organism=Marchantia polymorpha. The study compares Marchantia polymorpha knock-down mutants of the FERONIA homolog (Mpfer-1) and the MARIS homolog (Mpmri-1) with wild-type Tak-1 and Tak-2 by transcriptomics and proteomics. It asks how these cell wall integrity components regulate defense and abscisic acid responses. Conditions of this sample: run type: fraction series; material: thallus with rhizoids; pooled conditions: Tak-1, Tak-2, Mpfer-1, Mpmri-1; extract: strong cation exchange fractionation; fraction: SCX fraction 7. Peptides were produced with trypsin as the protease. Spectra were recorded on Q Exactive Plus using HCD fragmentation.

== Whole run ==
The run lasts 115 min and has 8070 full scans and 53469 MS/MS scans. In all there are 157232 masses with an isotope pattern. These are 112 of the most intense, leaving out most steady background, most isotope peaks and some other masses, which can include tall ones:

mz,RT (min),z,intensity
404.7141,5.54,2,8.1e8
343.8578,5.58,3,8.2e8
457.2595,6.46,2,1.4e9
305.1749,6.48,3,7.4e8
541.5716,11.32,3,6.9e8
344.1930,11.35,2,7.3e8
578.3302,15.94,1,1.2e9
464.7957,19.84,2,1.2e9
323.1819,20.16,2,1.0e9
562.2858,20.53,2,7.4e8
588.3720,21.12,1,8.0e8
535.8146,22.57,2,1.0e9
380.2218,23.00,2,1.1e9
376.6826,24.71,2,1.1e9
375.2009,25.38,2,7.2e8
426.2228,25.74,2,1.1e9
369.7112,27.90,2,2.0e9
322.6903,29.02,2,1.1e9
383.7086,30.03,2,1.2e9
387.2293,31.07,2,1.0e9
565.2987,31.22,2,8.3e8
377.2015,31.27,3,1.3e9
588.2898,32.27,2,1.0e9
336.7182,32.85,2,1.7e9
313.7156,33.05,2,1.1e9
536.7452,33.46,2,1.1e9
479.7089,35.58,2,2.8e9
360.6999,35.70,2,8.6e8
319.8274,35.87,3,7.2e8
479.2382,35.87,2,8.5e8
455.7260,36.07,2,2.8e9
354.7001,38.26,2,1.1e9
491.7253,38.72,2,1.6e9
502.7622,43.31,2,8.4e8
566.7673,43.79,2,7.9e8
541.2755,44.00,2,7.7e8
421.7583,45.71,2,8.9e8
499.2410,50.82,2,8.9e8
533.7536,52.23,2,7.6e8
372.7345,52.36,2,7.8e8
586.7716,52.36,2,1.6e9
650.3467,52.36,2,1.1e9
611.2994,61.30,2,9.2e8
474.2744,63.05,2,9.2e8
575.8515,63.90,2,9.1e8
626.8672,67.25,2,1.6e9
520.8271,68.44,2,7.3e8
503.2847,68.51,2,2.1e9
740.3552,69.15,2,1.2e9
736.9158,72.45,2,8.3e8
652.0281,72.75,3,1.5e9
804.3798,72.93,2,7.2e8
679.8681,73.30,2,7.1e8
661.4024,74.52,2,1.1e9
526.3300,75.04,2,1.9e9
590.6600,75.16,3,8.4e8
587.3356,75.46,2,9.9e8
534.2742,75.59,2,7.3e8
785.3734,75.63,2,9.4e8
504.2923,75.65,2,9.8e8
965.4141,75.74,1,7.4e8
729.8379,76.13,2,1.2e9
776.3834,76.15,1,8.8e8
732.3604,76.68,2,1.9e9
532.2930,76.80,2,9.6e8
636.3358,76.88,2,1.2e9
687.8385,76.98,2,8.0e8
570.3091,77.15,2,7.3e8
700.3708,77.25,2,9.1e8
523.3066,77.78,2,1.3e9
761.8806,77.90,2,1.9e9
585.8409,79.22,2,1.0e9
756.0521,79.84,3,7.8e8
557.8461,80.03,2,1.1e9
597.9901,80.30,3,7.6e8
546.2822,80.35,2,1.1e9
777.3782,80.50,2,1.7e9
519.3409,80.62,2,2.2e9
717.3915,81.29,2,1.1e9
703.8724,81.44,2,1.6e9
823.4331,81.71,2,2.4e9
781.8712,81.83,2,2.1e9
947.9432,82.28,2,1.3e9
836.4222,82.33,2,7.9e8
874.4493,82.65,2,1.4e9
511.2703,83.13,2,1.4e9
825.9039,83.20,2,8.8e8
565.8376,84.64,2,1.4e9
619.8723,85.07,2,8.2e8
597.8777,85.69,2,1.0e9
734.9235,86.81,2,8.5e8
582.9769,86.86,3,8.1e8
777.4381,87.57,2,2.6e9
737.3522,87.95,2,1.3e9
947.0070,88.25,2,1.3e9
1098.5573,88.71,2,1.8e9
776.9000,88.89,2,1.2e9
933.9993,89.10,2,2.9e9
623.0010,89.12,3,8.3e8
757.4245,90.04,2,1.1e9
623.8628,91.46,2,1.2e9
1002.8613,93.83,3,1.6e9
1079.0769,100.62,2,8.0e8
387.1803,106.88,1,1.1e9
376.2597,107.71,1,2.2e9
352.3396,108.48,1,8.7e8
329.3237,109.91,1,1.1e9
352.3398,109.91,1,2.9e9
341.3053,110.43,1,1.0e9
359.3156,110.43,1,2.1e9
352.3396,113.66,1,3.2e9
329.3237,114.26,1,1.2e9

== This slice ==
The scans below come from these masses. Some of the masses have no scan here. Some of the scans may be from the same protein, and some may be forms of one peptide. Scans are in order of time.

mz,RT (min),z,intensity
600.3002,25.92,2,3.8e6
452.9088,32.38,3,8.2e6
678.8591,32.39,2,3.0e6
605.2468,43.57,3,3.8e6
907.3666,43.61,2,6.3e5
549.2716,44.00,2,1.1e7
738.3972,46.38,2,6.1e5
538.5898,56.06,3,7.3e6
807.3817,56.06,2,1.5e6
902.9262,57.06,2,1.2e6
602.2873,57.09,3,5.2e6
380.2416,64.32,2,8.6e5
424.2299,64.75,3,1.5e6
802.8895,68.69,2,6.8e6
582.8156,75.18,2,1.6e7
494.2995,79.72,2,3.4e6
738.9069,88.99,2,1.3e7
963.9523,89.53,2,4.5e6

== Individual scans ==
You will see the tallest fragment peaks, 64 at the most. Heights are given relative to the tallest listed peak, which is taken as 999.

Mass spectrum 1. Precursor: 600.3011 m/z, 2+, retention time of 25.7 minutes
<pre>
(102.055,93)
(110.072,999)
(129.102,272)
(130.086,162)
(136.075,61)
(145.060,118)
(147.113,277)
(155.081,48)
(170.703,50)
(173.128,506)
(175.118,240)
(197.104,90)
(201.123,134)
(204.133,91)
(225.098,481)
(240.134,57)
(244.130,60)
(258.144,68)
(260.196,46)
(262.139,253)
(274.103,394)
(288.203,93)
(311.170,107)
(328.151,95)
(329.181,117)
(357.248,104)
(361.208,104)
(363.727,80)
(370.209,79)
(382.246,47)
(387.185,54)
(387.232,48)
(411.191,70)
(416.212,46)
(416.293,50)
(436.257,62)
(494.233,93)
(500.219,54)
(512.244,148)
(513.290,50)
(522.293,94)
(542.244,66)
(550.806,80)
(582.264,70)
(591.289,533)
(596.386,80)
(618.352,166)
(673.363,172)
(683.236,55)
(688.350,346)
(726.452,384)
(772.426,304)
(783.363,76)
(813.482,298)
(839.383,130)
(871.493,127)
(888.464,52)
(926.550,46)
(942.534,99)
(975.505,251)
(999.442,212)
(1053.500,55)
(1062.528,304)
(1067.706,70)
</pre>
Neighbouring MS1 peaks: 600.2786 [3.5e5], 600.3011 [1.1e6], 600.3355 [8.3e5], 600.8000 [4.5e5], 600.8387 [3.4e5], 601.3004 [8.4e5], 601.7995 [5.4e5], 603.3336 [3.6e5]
Proposed sequence: HSSSLPTEVDK
Probability: 0.99
Peak labels:
- 110.072: immonium H
- 591.289: y5
- 173.128: int SL-CO
- 225.098: b2
- 688.350: y6
- 1062.528: y10
- 147.113: y1
- 129.102: y1-H2O
- 262.139: y2
- 975.505: y9
- 130.086: y1-NH3
- 512.244: b5
- 201.123: int SL
- 839.383: b8
- 361.208: y3
- 328.151: int PTE
- 494.233: b5-H2O
- 102.055: immonium E
- 197.104: a2
- 411.191: b8-H2O++
- 542.244: int PTEVD
- 244.130: y2-H2O
- 888.464: y8

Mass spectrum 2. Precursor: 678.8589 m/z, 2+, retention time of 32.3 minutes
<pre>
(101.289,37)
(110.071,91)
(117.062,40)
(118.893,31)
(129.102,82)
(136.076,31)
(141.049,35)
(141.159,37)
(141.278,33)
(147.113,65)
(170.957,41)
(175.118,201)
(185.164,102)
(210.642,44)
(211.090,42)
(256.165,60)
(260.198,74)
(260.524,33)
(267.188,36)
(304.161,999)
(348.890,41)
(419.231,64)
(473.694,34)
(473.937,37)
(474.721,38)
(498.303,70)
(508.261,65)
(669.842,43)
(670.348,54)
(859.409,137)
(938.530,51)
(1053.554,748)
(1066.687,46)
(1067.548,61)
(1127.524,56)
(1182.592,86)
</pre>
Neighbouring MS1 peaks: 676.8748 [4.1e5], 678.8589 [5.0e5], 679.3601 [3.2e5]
Proposed sequence: VIERPLTEDER
Probability: 0.98
Peak labels:
- 304.161: y2
- 1053.554: b9
- 175.118: y1
- 859.409: y7
- 185.164: a2
- 1182.592: b10
- 498.303: b4
- 508.261: y8++
- 1127.524: y9-NH3
- 670.348: precursor-NH3++
- 938.530: b8

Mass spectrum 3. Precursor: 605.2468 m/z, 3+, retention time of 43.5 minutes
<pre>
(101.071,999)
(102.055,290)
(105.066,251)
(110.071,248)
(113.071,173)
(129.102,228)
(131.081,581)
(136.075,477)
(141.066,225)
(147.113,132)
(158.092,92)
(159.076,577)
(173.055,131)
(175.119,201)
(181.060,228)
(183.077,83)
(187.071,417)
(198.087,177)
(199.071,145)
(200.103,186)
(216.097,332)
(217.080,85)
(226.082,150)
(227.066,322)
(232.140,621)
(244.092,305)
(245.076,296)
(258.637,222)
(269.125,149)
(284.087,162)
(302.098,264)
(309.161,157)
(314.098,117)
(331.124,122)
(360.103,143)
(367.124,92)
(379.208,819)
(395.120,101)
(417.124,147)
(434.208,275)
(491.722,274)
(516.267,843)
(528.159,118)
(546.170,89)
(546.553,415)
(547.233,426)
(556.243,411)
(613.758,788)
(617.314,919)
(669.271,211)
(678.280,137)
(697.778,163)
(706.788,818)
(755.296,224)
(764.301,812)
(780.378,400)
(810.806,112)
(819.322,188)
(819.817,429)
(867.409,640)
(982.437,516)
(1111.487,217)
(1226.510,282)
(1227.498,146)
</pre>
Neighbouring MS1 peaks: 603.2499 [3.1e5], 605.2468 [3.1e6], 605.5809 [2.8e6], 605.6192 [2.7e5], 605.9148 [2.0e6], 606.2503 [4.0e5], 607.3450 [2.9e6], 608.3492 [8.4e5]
Proposed sequence: ASQDGEDEDSYTHFGR
Probability: 0.99
Peak labels:
- 101.071: immonium Q
- 617.314: y5
- 516.267: y4
- 379.208: y3
- 706.788: y12++
- 764.301: y13++
- 613.758: y10++
- 867.409: y7
- 232.140: y2
- 131.081: a2
- 159.076: b2
- 982.437: y8
- 136.075: immonium Y
- 819.817: y14-NH3++
- 547.233: y9-H2O++
- 187.071: int GE
- 556.243: y9++
- 780.378: y6
- 216.097: int SQ
- 227.066: int ED-H2O
- 244.092: int QD
- 245.076: int ED
- 102.055: immonium E
- 1226.510: y10
- 434.208: y7++
- 491.722: y8++
- 302.098: int DGE
- 110.071: immonium H
- 141.066: b2-H2O
- 755.296: y13-H2O++
- 258.637: y4++
- 1111.487: y9
- 669.271: y11-H2O++
- 175.119: y1
- 819.322: y14-H2O++
- 198.087: int SQ-H2O
- 697.778: y12-H2O++
- 284.087: int DGE-H2O
- 309.161: y5++
- 269.125: b3-H2O
- 417.124: int DGED
- 360.103: int DED
- 678.280: y11++
- 173.055: int DG
- 331.124: int SQD
- 158.092: y1-NH3
- 217.080: int ED-CO

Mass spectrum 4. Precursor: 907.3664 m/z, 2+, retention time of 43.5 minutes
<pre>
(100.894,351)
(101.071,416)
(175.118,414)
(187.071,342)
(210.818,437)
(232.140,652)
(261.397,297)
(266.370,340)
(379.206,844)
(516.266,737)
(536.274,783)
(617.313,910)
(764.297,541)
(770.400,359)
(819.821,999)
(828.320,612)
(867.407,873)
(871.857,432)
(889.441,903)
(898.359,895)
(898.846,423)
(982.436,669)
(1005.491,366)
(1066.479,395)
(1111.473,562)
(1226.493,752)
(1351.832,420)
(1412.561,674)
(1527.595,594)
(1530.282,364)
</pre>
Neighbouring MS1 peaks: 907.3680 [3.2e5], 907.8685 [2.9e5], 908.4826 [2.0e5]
Same neutral mass as scan 3, at another charge and at about the same time. Shared peaks include scan 3's y3, y4, y5, y7, y8, y9, y10 and y13++.
Proposed sequence: ASQDGEDEDSYTHFGR
Probability: 0.99
Peak labels:
- 819.821: y14-NH3++
- 617.313: y5
- 898.359: precursor-H2O++
- 867.407: y7
- 379.206: y3
- 1226.493: y10
- 516.266: y4
- 1412.561: y12
- 982.436: y8
- 232.140: y2
- 828.320: y14++
- 1527.595: y13
- 1111.473: y9
- 764.297: y13++
- 871.857: y15++
- 898.846: precursor-NH3++
- 101.071: immonium Q
- 175.118: y1
- 187.071: int GE

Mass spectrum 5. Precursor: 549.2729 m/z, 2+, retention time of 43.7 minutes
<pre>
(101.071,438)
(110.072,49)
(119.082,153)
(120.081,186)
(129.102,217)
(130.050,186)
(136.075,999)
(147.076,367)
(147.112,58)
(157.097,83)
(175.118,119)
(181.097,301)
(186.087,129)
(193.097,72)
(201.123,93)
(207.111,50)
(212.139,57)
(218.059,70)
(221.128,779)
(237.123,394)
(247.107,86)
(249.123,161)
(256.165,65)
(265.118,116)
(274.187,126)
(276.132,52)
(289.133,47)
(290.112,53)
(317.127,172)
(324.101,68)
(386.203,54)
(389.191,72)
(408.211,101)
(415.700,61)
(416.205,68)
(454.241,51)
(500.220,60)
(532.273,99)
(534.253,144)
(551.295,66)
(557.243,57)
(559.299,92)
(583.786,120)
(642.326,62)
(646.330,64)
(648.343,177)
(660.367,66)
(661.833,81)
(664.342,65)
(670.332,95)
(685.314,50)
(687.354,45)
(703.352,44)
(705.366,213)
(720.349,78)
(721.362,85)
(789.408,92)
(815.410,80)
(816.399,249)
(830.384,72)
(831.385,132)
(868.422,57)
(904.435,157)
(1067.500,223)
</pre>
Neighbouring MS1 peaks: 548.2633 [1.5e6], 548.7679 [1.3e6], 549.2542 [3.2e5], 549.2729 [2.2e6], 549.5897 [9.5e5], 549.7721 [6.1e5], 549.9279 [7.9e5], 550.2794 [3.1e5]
Proposed sequence: TFSGGWRMR
Probability: 0.25
Peak labels:
- 221.128: a2
- 705.366: y5
- 120.081: immonium F
- 648.343: y4
- 249.123: b2
- 175.118: y1
- 416.205: y7-H2O++
- 289.133: y2-NH3

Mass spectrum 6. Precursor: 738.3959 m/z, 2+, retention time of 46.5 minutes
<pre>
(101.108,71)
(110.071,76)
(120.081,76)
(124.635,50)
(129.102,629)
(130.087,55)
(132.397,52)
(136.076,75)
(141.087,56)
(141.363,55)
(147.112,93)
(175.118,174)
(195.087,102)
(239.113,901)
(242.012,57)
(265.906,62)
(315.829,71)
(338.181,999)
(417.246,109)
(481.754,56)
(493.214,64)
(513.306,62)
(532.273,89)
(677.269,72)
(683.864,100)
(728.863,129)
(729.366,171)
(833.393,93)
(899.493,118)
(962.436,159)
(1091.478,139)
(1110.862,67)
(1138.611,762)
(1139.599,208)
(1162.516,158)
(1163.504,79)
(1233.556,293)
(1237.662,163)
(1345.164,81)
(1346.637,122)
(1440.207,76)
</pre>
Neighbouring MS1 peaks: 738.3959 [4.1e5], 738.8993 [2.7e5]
Proposed sequence: THVPAAPEGAVGIEK
Probability: 0.65
Peak labels:
- 338.181: b3
- 239.113: b2
- 1138.611: y12
- 129.102: y1-H2O
- 1237.662: y13
- 899.493: y9
- 147.112: y1
- 110.071: immonium H
- 101.108: immonium K
- 130.087: y1-NH3

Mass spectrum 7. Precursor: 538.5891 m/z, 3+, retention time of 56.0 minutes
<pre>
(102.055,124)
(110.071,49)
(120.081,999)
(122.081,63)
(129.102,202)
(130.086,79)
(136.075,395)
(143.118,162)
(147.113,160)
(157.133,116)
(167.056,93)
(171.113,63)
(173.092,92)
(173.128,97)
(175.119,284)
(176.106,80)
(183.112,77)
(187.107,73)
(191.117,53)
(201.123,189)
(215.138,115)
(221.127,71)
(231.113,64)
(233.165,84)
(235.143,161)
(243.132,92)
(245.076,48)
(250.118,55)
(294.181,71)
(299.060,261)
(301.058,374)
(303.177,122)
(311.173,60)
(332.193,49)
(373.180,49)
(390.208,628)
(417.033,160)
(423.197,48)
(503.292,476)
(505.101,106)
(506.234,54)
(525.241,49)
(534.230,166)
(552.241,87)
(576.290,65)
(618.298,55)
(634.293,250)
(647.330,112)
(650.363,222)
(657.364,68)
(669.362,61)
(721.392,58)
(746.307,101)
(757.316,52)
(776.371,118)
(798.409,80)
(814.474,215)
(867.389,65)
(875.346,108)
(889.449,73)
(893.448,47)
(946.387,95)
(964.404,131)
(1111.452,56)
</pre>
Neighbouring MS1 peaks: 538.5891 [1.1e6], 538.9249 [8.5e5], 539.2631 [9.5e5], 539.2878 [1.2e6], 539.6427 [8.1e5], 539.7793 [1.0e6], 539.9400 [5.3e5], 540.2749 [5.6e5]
Proposed sequence: EVGHEPDEAFLSGAR
Probability: 0.99
Peak labels:
- 120.081: immonium F
- 390.208: y4
- 503.292: y5
- 175.119: y1
- 650.363: y6
- 201.123: a2
- 534.230: b5-H2O
- 964.404: b9
- 102.055: a1
- 303.177: y3
- 875.346: b8-H2O
- 746.307: b7-H2O
- 946.387: b9-H2O
- 552.241: b5
- 721.392: y7
- 373.180: y4-NH3
- 332.193: int AFL
- 110.071: immonium H
- 423.197: b4
- 245.076: int DE

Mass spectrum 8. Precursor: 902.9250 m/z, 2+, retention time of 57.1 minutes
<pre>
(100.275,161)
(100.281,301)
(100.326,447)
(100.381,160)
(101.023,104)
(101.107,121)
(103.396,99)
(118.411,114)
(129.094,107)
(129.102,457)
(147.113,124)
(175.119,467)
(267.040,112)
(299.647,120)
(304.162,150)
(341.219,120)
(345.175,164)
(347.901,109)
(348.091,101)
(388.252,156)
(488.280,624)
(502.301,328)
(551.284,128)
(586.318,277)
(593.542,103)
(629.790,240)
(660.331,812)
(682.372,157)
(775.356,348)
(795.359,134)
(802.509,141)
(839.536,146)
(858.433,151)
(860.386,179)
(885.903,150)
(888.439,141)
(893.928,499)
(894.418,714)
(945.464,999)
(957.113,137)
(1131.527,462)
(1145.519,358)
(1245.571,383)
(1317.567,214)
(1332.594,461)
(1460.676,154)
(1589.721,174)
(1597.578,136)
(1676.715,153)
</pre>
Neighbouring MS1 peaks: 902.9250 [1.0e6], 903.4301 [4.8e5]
Proposed sequence: KSEQSNWGIDGDAIER
Probability: 0.99
Peak labels:
- 945.464: y9
- 660.331: y6
- 894.418: precursor-NH3++
- 488.280: y4
- 893.928: precursor-H2O++
- 175.119: y1
- 1131.527: y10
- 1332.594: y12
- 1245.571: y11
- 1145.519: b10
- 775.356: y7
- 1317.567: b12
- 860.386: b7
- 1589.721: y14
- 345.175: b3
- 1460.676: y13
- 304.162: y2
- 888.439: y8
- 795.359: y14++
- 101.107: a1

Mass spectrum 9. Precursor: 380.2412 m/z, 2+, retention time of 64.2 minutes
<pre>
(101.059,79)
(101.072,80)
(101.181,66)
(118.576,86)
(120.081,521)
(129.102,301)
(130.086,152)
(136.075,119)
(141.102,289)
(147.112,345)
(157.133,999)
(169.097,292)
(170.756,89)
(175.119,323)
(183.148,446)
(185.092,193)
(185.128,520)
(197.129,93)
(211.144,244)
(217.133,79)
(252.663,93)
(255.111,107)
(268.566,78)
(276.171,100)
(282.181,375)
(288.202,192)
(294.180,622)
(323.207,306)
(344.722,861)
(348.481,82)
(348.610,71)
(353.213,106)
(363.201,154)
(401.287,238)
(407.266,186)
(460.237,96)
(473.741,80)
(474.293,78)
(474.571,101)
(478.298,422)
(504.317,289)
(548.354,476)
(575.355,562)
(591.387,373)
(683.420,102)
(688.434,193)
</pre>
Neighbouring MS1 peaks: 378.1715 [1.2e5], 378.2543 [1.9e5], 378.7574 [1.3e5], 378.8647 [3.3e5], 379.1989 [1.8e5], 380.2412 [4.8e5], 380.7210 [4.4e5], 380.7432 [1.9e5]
Proposed sequence: APLAIFK
Probability: 0.80
Competing matches: ALAPLFK (0.15)
Different peptides fit this precursor.
Peak labels under the best match:
- 157.133: int LA-CO
- 344.722: y6++
- 294.180: y2
- 120.081: immonium F
- 185.128: int LA
- 183.148: int PL-CO
- 478.298: y4
- 282.181: b3
- 591.387: y5
- 147.112: y1
- 129.102: y1-H2O
- 169.097: b2
- 141.102: a2
- 211.144: int PL
- 688.434: y6
- 407.266: y3
- 130.086: y1-NH3
- 353.213: b4
- 276.171: y2-H2O

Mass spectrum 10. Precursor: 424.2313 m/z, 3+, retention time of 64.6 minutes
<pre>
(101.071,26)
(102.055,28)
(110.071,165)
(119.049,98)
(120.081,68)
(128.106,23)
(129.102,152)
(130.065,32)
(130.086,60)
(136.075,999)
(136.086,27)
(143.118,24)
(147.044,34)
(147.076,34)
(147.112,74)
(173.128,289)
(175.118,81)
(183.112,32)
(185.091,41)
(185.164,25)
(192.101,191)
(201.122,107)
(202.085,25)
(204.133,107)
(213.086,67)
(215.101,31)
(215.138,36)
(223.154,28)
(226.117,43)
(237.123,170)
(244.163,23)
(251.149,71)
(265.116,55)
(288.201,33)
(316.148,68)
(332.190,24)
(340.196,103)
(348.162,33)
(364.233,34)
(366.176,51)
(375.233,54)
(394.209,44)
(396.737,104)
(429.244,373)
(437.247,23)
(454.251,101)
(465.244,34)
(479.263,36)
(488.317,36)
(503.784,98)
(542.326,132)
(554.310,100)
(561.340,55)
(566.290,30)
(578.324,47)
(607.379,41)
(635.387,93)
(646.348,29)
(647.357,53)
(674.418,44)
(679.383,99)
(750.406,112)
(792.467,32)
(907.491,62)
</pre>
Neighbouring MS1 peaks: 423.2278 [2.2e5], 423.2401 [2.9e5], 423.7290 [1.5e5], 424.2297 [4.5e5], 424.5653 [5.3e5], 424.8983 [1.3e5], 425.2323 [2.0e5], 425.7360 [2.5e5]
Proposed sequence: YTVDLHLPQGK
Probability: 0.99
Peak labels:
- 136.075: immonium Y
- 429.244: y4
- 173.128: int TV-CO
- 237.123: a2
- 110.071: immonium H
- 129.102: y1-H2O
- 542.326: y5
- 204.133: y2
- 201.122: int TV
- 396.737: y7++
- 340.196: y6++
- 454.251: y8++
- 554.310: y10++
- 679.383: y6
- 503.784: y9++
- 147.112: y1
- 251.149: int LH
- 316.148: int TVD
- 907.491: y8
- 130.086: y1-NH3
- 265.116: b2
- 366.176: int DLH
- 226.117: int PQ
- 364.233: int LHL
- 465.244: int VDLH
- 792.467: y7
- 183.112: int TV-H2O
- 215.101: int VD
- 223.154: int LH-CO
- 101.071: immonium Q
- 332.190: y3

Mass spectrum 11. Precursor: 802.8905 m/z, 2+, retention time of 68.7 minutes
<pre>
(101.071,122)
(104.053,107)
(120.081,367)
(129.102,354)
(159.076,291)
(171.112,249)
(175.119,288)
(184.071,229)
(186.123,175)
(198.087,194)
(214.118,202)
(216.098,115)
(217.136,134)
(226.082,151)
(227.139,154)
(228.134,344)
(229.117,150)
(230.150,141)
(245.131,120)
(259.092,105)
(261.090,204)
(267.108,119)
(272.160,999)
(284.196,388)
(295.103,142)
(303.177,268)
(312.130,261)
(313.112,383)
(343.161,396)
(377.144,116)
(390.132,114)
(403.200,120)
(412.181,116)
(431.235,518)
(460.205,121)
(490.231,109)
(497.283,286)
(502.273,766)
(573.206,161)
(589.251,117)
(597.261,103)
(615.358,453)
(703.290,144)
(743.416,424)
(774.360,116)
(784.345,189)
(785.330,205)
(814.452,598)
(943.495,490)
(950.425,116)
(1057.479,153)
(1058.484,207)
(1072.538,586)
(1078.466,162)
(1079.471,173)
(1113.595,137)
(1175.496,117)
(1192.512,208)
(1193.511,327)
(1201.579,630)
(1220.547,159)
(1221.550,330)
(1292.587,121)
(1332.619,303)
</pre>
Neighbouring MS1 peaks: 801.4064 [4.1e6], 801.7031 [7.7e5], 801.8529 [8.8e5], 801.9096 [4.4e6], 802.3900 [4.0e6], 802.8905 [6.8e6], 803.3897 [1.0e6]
Proposed sequence: SALMEEEAQLAQQR with an M+1 precursor
Probability: 0.99
Peak labels:
- 272.160: b3
- 502.273: y4
- 1201.579: y10
- 814.452: y7
- 1072.538: y9
- 431.235: y3
- 943.495: y8
- 615.358: y5
- 743.416: y6
- 1332.619: y11
- 159.076: b2
- 175.119: y1
- 303.177: y2
- 261.090: int ME
- 217.136: int LM-CO
- 101.071: immonium Q
- 403.200: b4
- 245.131: int LM
- 390.132: int MEE
- 104.053: immonium M
- 259.092: int EE

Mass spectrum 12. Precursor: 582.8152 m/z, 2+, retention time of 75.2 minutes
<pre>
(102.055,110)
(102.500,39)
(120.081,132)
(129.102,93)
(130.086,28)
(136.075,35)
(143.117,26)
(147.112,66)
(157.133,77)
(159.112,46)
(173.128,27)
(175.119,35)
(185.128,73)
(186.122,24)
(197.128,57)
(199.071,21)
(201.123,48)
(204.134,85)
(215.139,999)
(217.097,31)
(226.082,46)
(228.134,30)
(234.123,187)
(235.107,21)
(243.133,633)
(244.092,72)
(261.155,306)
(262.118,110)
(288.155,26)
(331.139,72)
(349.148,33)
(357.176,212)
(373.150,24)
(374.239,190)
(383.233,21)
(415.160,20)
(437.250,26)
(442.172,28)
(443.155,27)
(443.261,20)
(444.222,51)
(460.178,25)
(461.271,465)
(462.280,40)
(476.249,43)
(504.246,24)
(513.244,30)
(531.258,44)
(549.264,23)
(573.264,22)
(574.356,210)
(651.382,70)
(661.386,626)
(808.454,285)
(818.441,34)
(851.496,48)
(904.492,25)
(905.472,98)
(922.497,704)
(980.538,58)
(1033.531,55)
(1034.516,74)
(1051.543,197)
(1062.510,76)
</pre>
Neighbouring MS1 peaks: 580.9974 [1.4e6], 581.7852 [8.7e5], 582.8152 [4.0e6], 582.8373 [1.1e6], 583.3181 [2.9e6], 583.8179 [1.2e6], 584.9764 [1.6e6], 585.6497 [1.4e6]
Proposed sequence: LENFSISLGGK
Probability: 0.99
Peak labels:
- 215.139: a2
- 922.497: y9
- 243.133: b2
- 661.386: y7
- 461.271: y5
- 261.155: y3
- 808.454: y8
- 357.176: b3
- 574.356: y6
- 1051.543: y10
- 374.239: y4
- 234.123: int NF-CO
- 120.081: immonium F
- 262.118: int NF
- 102.055: immonium E
- 905.472: y9-NH3
- 129.102: y1-H2O
- 204.134: y2
- 1034.516: y10-NH3
- 244.092: int EN
- 331.139: int NFS-H2O
- 147.112: y1
- 1033.531: y10-H2O
- 201.123: int SI
- 226.082: int EN-H2O
- 476.249: a4
- 349.148: int NFS
- 217.097: int FS-H2O
- 228.134: int LGG
- 130.086: y1-NH3
- 173.128: int SI-CO
- 288.155: int SIS
- 504.246: b4
- 186.122: y2-H2O
- 573.264: b5-H2O
- 235.107: int FS
- 443.261: y5-H2O

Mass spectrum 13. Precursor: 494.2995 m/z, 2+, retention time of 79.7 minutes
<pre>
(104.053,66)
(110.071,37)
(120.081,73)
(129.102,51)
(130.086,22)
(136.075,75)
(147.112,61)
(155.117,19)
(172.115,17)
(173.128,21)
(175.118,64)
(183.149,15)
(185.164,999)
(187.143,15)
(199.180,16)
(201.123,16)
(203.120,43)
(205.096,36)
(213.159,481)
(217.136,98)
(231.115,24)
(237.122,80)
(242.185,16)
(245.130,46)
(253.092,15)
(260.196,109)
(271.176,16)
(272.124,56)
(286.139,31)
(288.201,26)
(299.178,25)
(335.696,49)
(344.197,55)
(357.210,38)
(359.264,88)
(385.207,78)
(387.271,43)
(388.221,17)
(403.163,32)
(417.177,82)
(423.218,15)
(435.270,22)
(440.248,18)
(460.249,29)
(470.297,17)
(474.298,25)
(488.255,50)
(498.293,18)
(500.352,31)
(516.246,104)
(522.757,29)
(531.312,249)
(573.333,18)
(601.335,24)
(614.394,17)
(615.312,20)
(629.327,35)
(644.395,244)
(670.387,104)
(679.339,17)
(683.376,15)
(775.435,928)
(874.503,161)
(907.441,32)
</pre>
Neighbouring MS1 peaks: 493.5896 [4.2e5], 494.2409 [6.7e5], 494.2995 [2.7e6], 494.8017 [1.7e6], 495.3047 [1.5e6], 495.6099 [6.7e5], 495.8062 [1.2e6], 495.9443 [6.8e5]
Proposed sequence: IVMIGDVLK
Probability: 0.99
Peak labels:
- 185.164: a2
- 775.435: y7
- 213.159: b2
- 531.312: y5
- 644.395: y6
- 874.503: y8
- 260.196: y2
- 217.136: int MI-CO
- 359.264: y3
- 417.177: int MIGD
- 385.207: int IGDV
- 104.053: immonium M
- 147.112: y1
- 272.124: int GDV
- 344.197: b3
- 129.102: y1-H2O
- 245.130: int MI
- 203.120: int VM-CO
- 629.327: b6
- 286.139: int IGD
- 231.115: int VM
- 601.335: a6
- 130.086: y1-NH3
- 388.221: y7++
- 242.185: y2-H2O

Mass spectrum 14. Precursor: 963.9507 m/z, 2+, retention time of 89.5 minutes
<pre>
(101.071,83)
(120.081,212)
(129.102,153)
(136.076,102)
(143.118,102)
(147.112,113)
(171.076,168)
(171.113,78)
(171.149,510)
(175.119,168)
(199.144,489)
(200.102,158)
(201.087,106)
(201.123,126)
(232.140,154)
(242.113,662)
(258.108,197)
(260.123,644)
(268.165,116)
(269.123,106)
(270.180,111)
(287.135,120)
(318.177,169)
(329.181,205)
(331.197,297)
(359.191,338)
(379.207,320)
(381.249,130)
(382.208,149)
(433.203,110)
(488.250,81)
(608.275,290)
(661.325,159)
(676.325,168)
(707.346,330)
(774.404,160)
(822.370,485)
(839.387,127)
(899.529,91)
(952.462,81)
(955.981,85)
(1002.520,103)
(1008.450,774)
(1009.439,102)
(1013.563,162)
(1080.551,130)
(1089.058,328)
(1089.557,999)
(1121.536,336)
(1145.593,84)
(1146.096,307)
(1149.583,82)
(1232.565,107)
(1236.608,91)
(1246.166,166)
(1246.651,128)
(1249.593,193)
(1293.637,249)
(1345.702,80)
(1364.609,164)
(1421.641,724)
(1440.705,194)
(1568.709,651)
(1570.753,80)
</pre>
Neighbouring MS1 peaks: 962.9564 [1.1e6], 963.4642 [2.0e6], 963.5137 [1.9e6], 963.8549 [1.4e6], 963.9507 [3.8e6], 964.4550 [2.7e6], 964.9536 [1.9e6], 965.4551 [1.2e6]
Proposed sequence: TSAVFGDQLWDVNDFGR
Probability: 0.99
Peak labels:
- 1008.450: y8
- 1421.641: y12
- 242.113: b3-H2O
- 1568.709: y13
- 260.123: b3
- 822.370: y7
- 359.191: b4
- 1121.536: y9
- 707.346: y6
- 379.207: y3
- 331.197: a4
- 608.275: y5
- 120.081: immonium F
- 1249.593: y10
- 175.119: y1
- 171.076: b2-H2O
- 1364.609: y11
- 232.140: y2
- 1232.565: y10-NH3
- 143.118: int AV-CO
- 101.071: immonium Q
- 488.250: b5-H2O
- 171.113: int AV

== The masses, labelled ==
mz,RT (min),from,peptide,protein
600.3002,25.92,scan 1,HSSSLPTEVDK,Tyrosine-protein phosphatase domain-containing protein (A0A176WA32)
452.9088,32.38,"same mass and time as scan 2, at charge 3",VIERPLTEDER,Tyrosine-protein phosphatase domain-containing protein (A0A176WA32)
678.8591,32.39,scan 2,VIERPLTEDER,Tyrosine-protein phosphatase domain-containing protein (A0A176WA32)
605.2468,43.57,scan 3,ASQDGEDEDSYTHFGR,Tyrosine-protein phosphatase domain-containing protein (A0A176WA32)
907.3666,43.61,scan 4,ASQDGEDEDSYTHFGR,Tyrosine-protein phosphatase domain-containing protein (A0A176WA32)
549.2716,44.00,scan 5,TFSGGWRMR (only a guess),"ABC transporter domain-containing protein (A0A176WB83), if the peptide is right"
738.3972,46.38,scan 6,THVPAAPEGAVGIEK (uncertain),"Brix domain-containing protein (A0AAF6BP19), if the peptide is right"
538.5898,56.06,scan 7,EVGHEPDEAFLSGAR,Brix domain-containing protein (A0AAF6BP19)
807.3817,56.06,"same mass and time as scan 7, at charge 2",EVGHEPDEAFLSGAR,Brix domain-containing protein (A0AAF6BP19)
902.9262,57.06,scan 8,KSEQSNWGIDGDAIER,Tyrosine-protein phosphatase domain-containing protein (A0A176WA32)
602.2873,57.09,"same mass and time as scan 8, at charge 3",KSEQSNWGIDGDAIER,Tyrosine-protein phosphatase domain-containing protein (A0A176WA32)
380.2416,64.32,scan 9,APLAIFK (uncertain),"Brix domain-containing protein (A0AAF6BP19), if the peptide is right"
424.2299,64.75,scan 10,YTVDLHLPQGK,Tyrosine-protein phosphatase domain-containing protein (A0A176WA32)
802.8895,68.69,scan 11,SALMEEEAQLAQQR with an M+1 precursor,ABC transporter domain-containing protein (A0A176WB83)
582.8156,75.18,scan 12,LENFSISLGGK,ABC transporter domain-containing protein (A0A176WB83)
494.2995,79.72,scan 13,IVMIGDVLK,Tyrosine-protein phosphatase domain-containing protein (A0A176WA32)
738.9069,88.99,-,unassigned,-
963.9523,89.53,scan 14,TSAVFGDQLWDVNDFGR,Tyrosine-protein phosphatase domain-containing protein (A0A176WA32)

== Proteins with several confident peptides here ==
- Scans 1, 2, 3, 4, 8, 10, 13 and 14: 7 peptides of Tyrosine-protein phosphatase domain-containing protein (AXG93_669s1190, A0A176WA32). These scans cover residues 261-269, 271-287, 374-389, 488-503, 656-666, 679-689 and 723-733 of its 757 residues.
- Scans 11 and 12: 2 peptides of ABC transporter domain-containing protein (AXG93_4201s1400, A0A176WB83). These scans cover residues 180-190 and 263-276 of its 742 residues. Scan 5 may belong here too.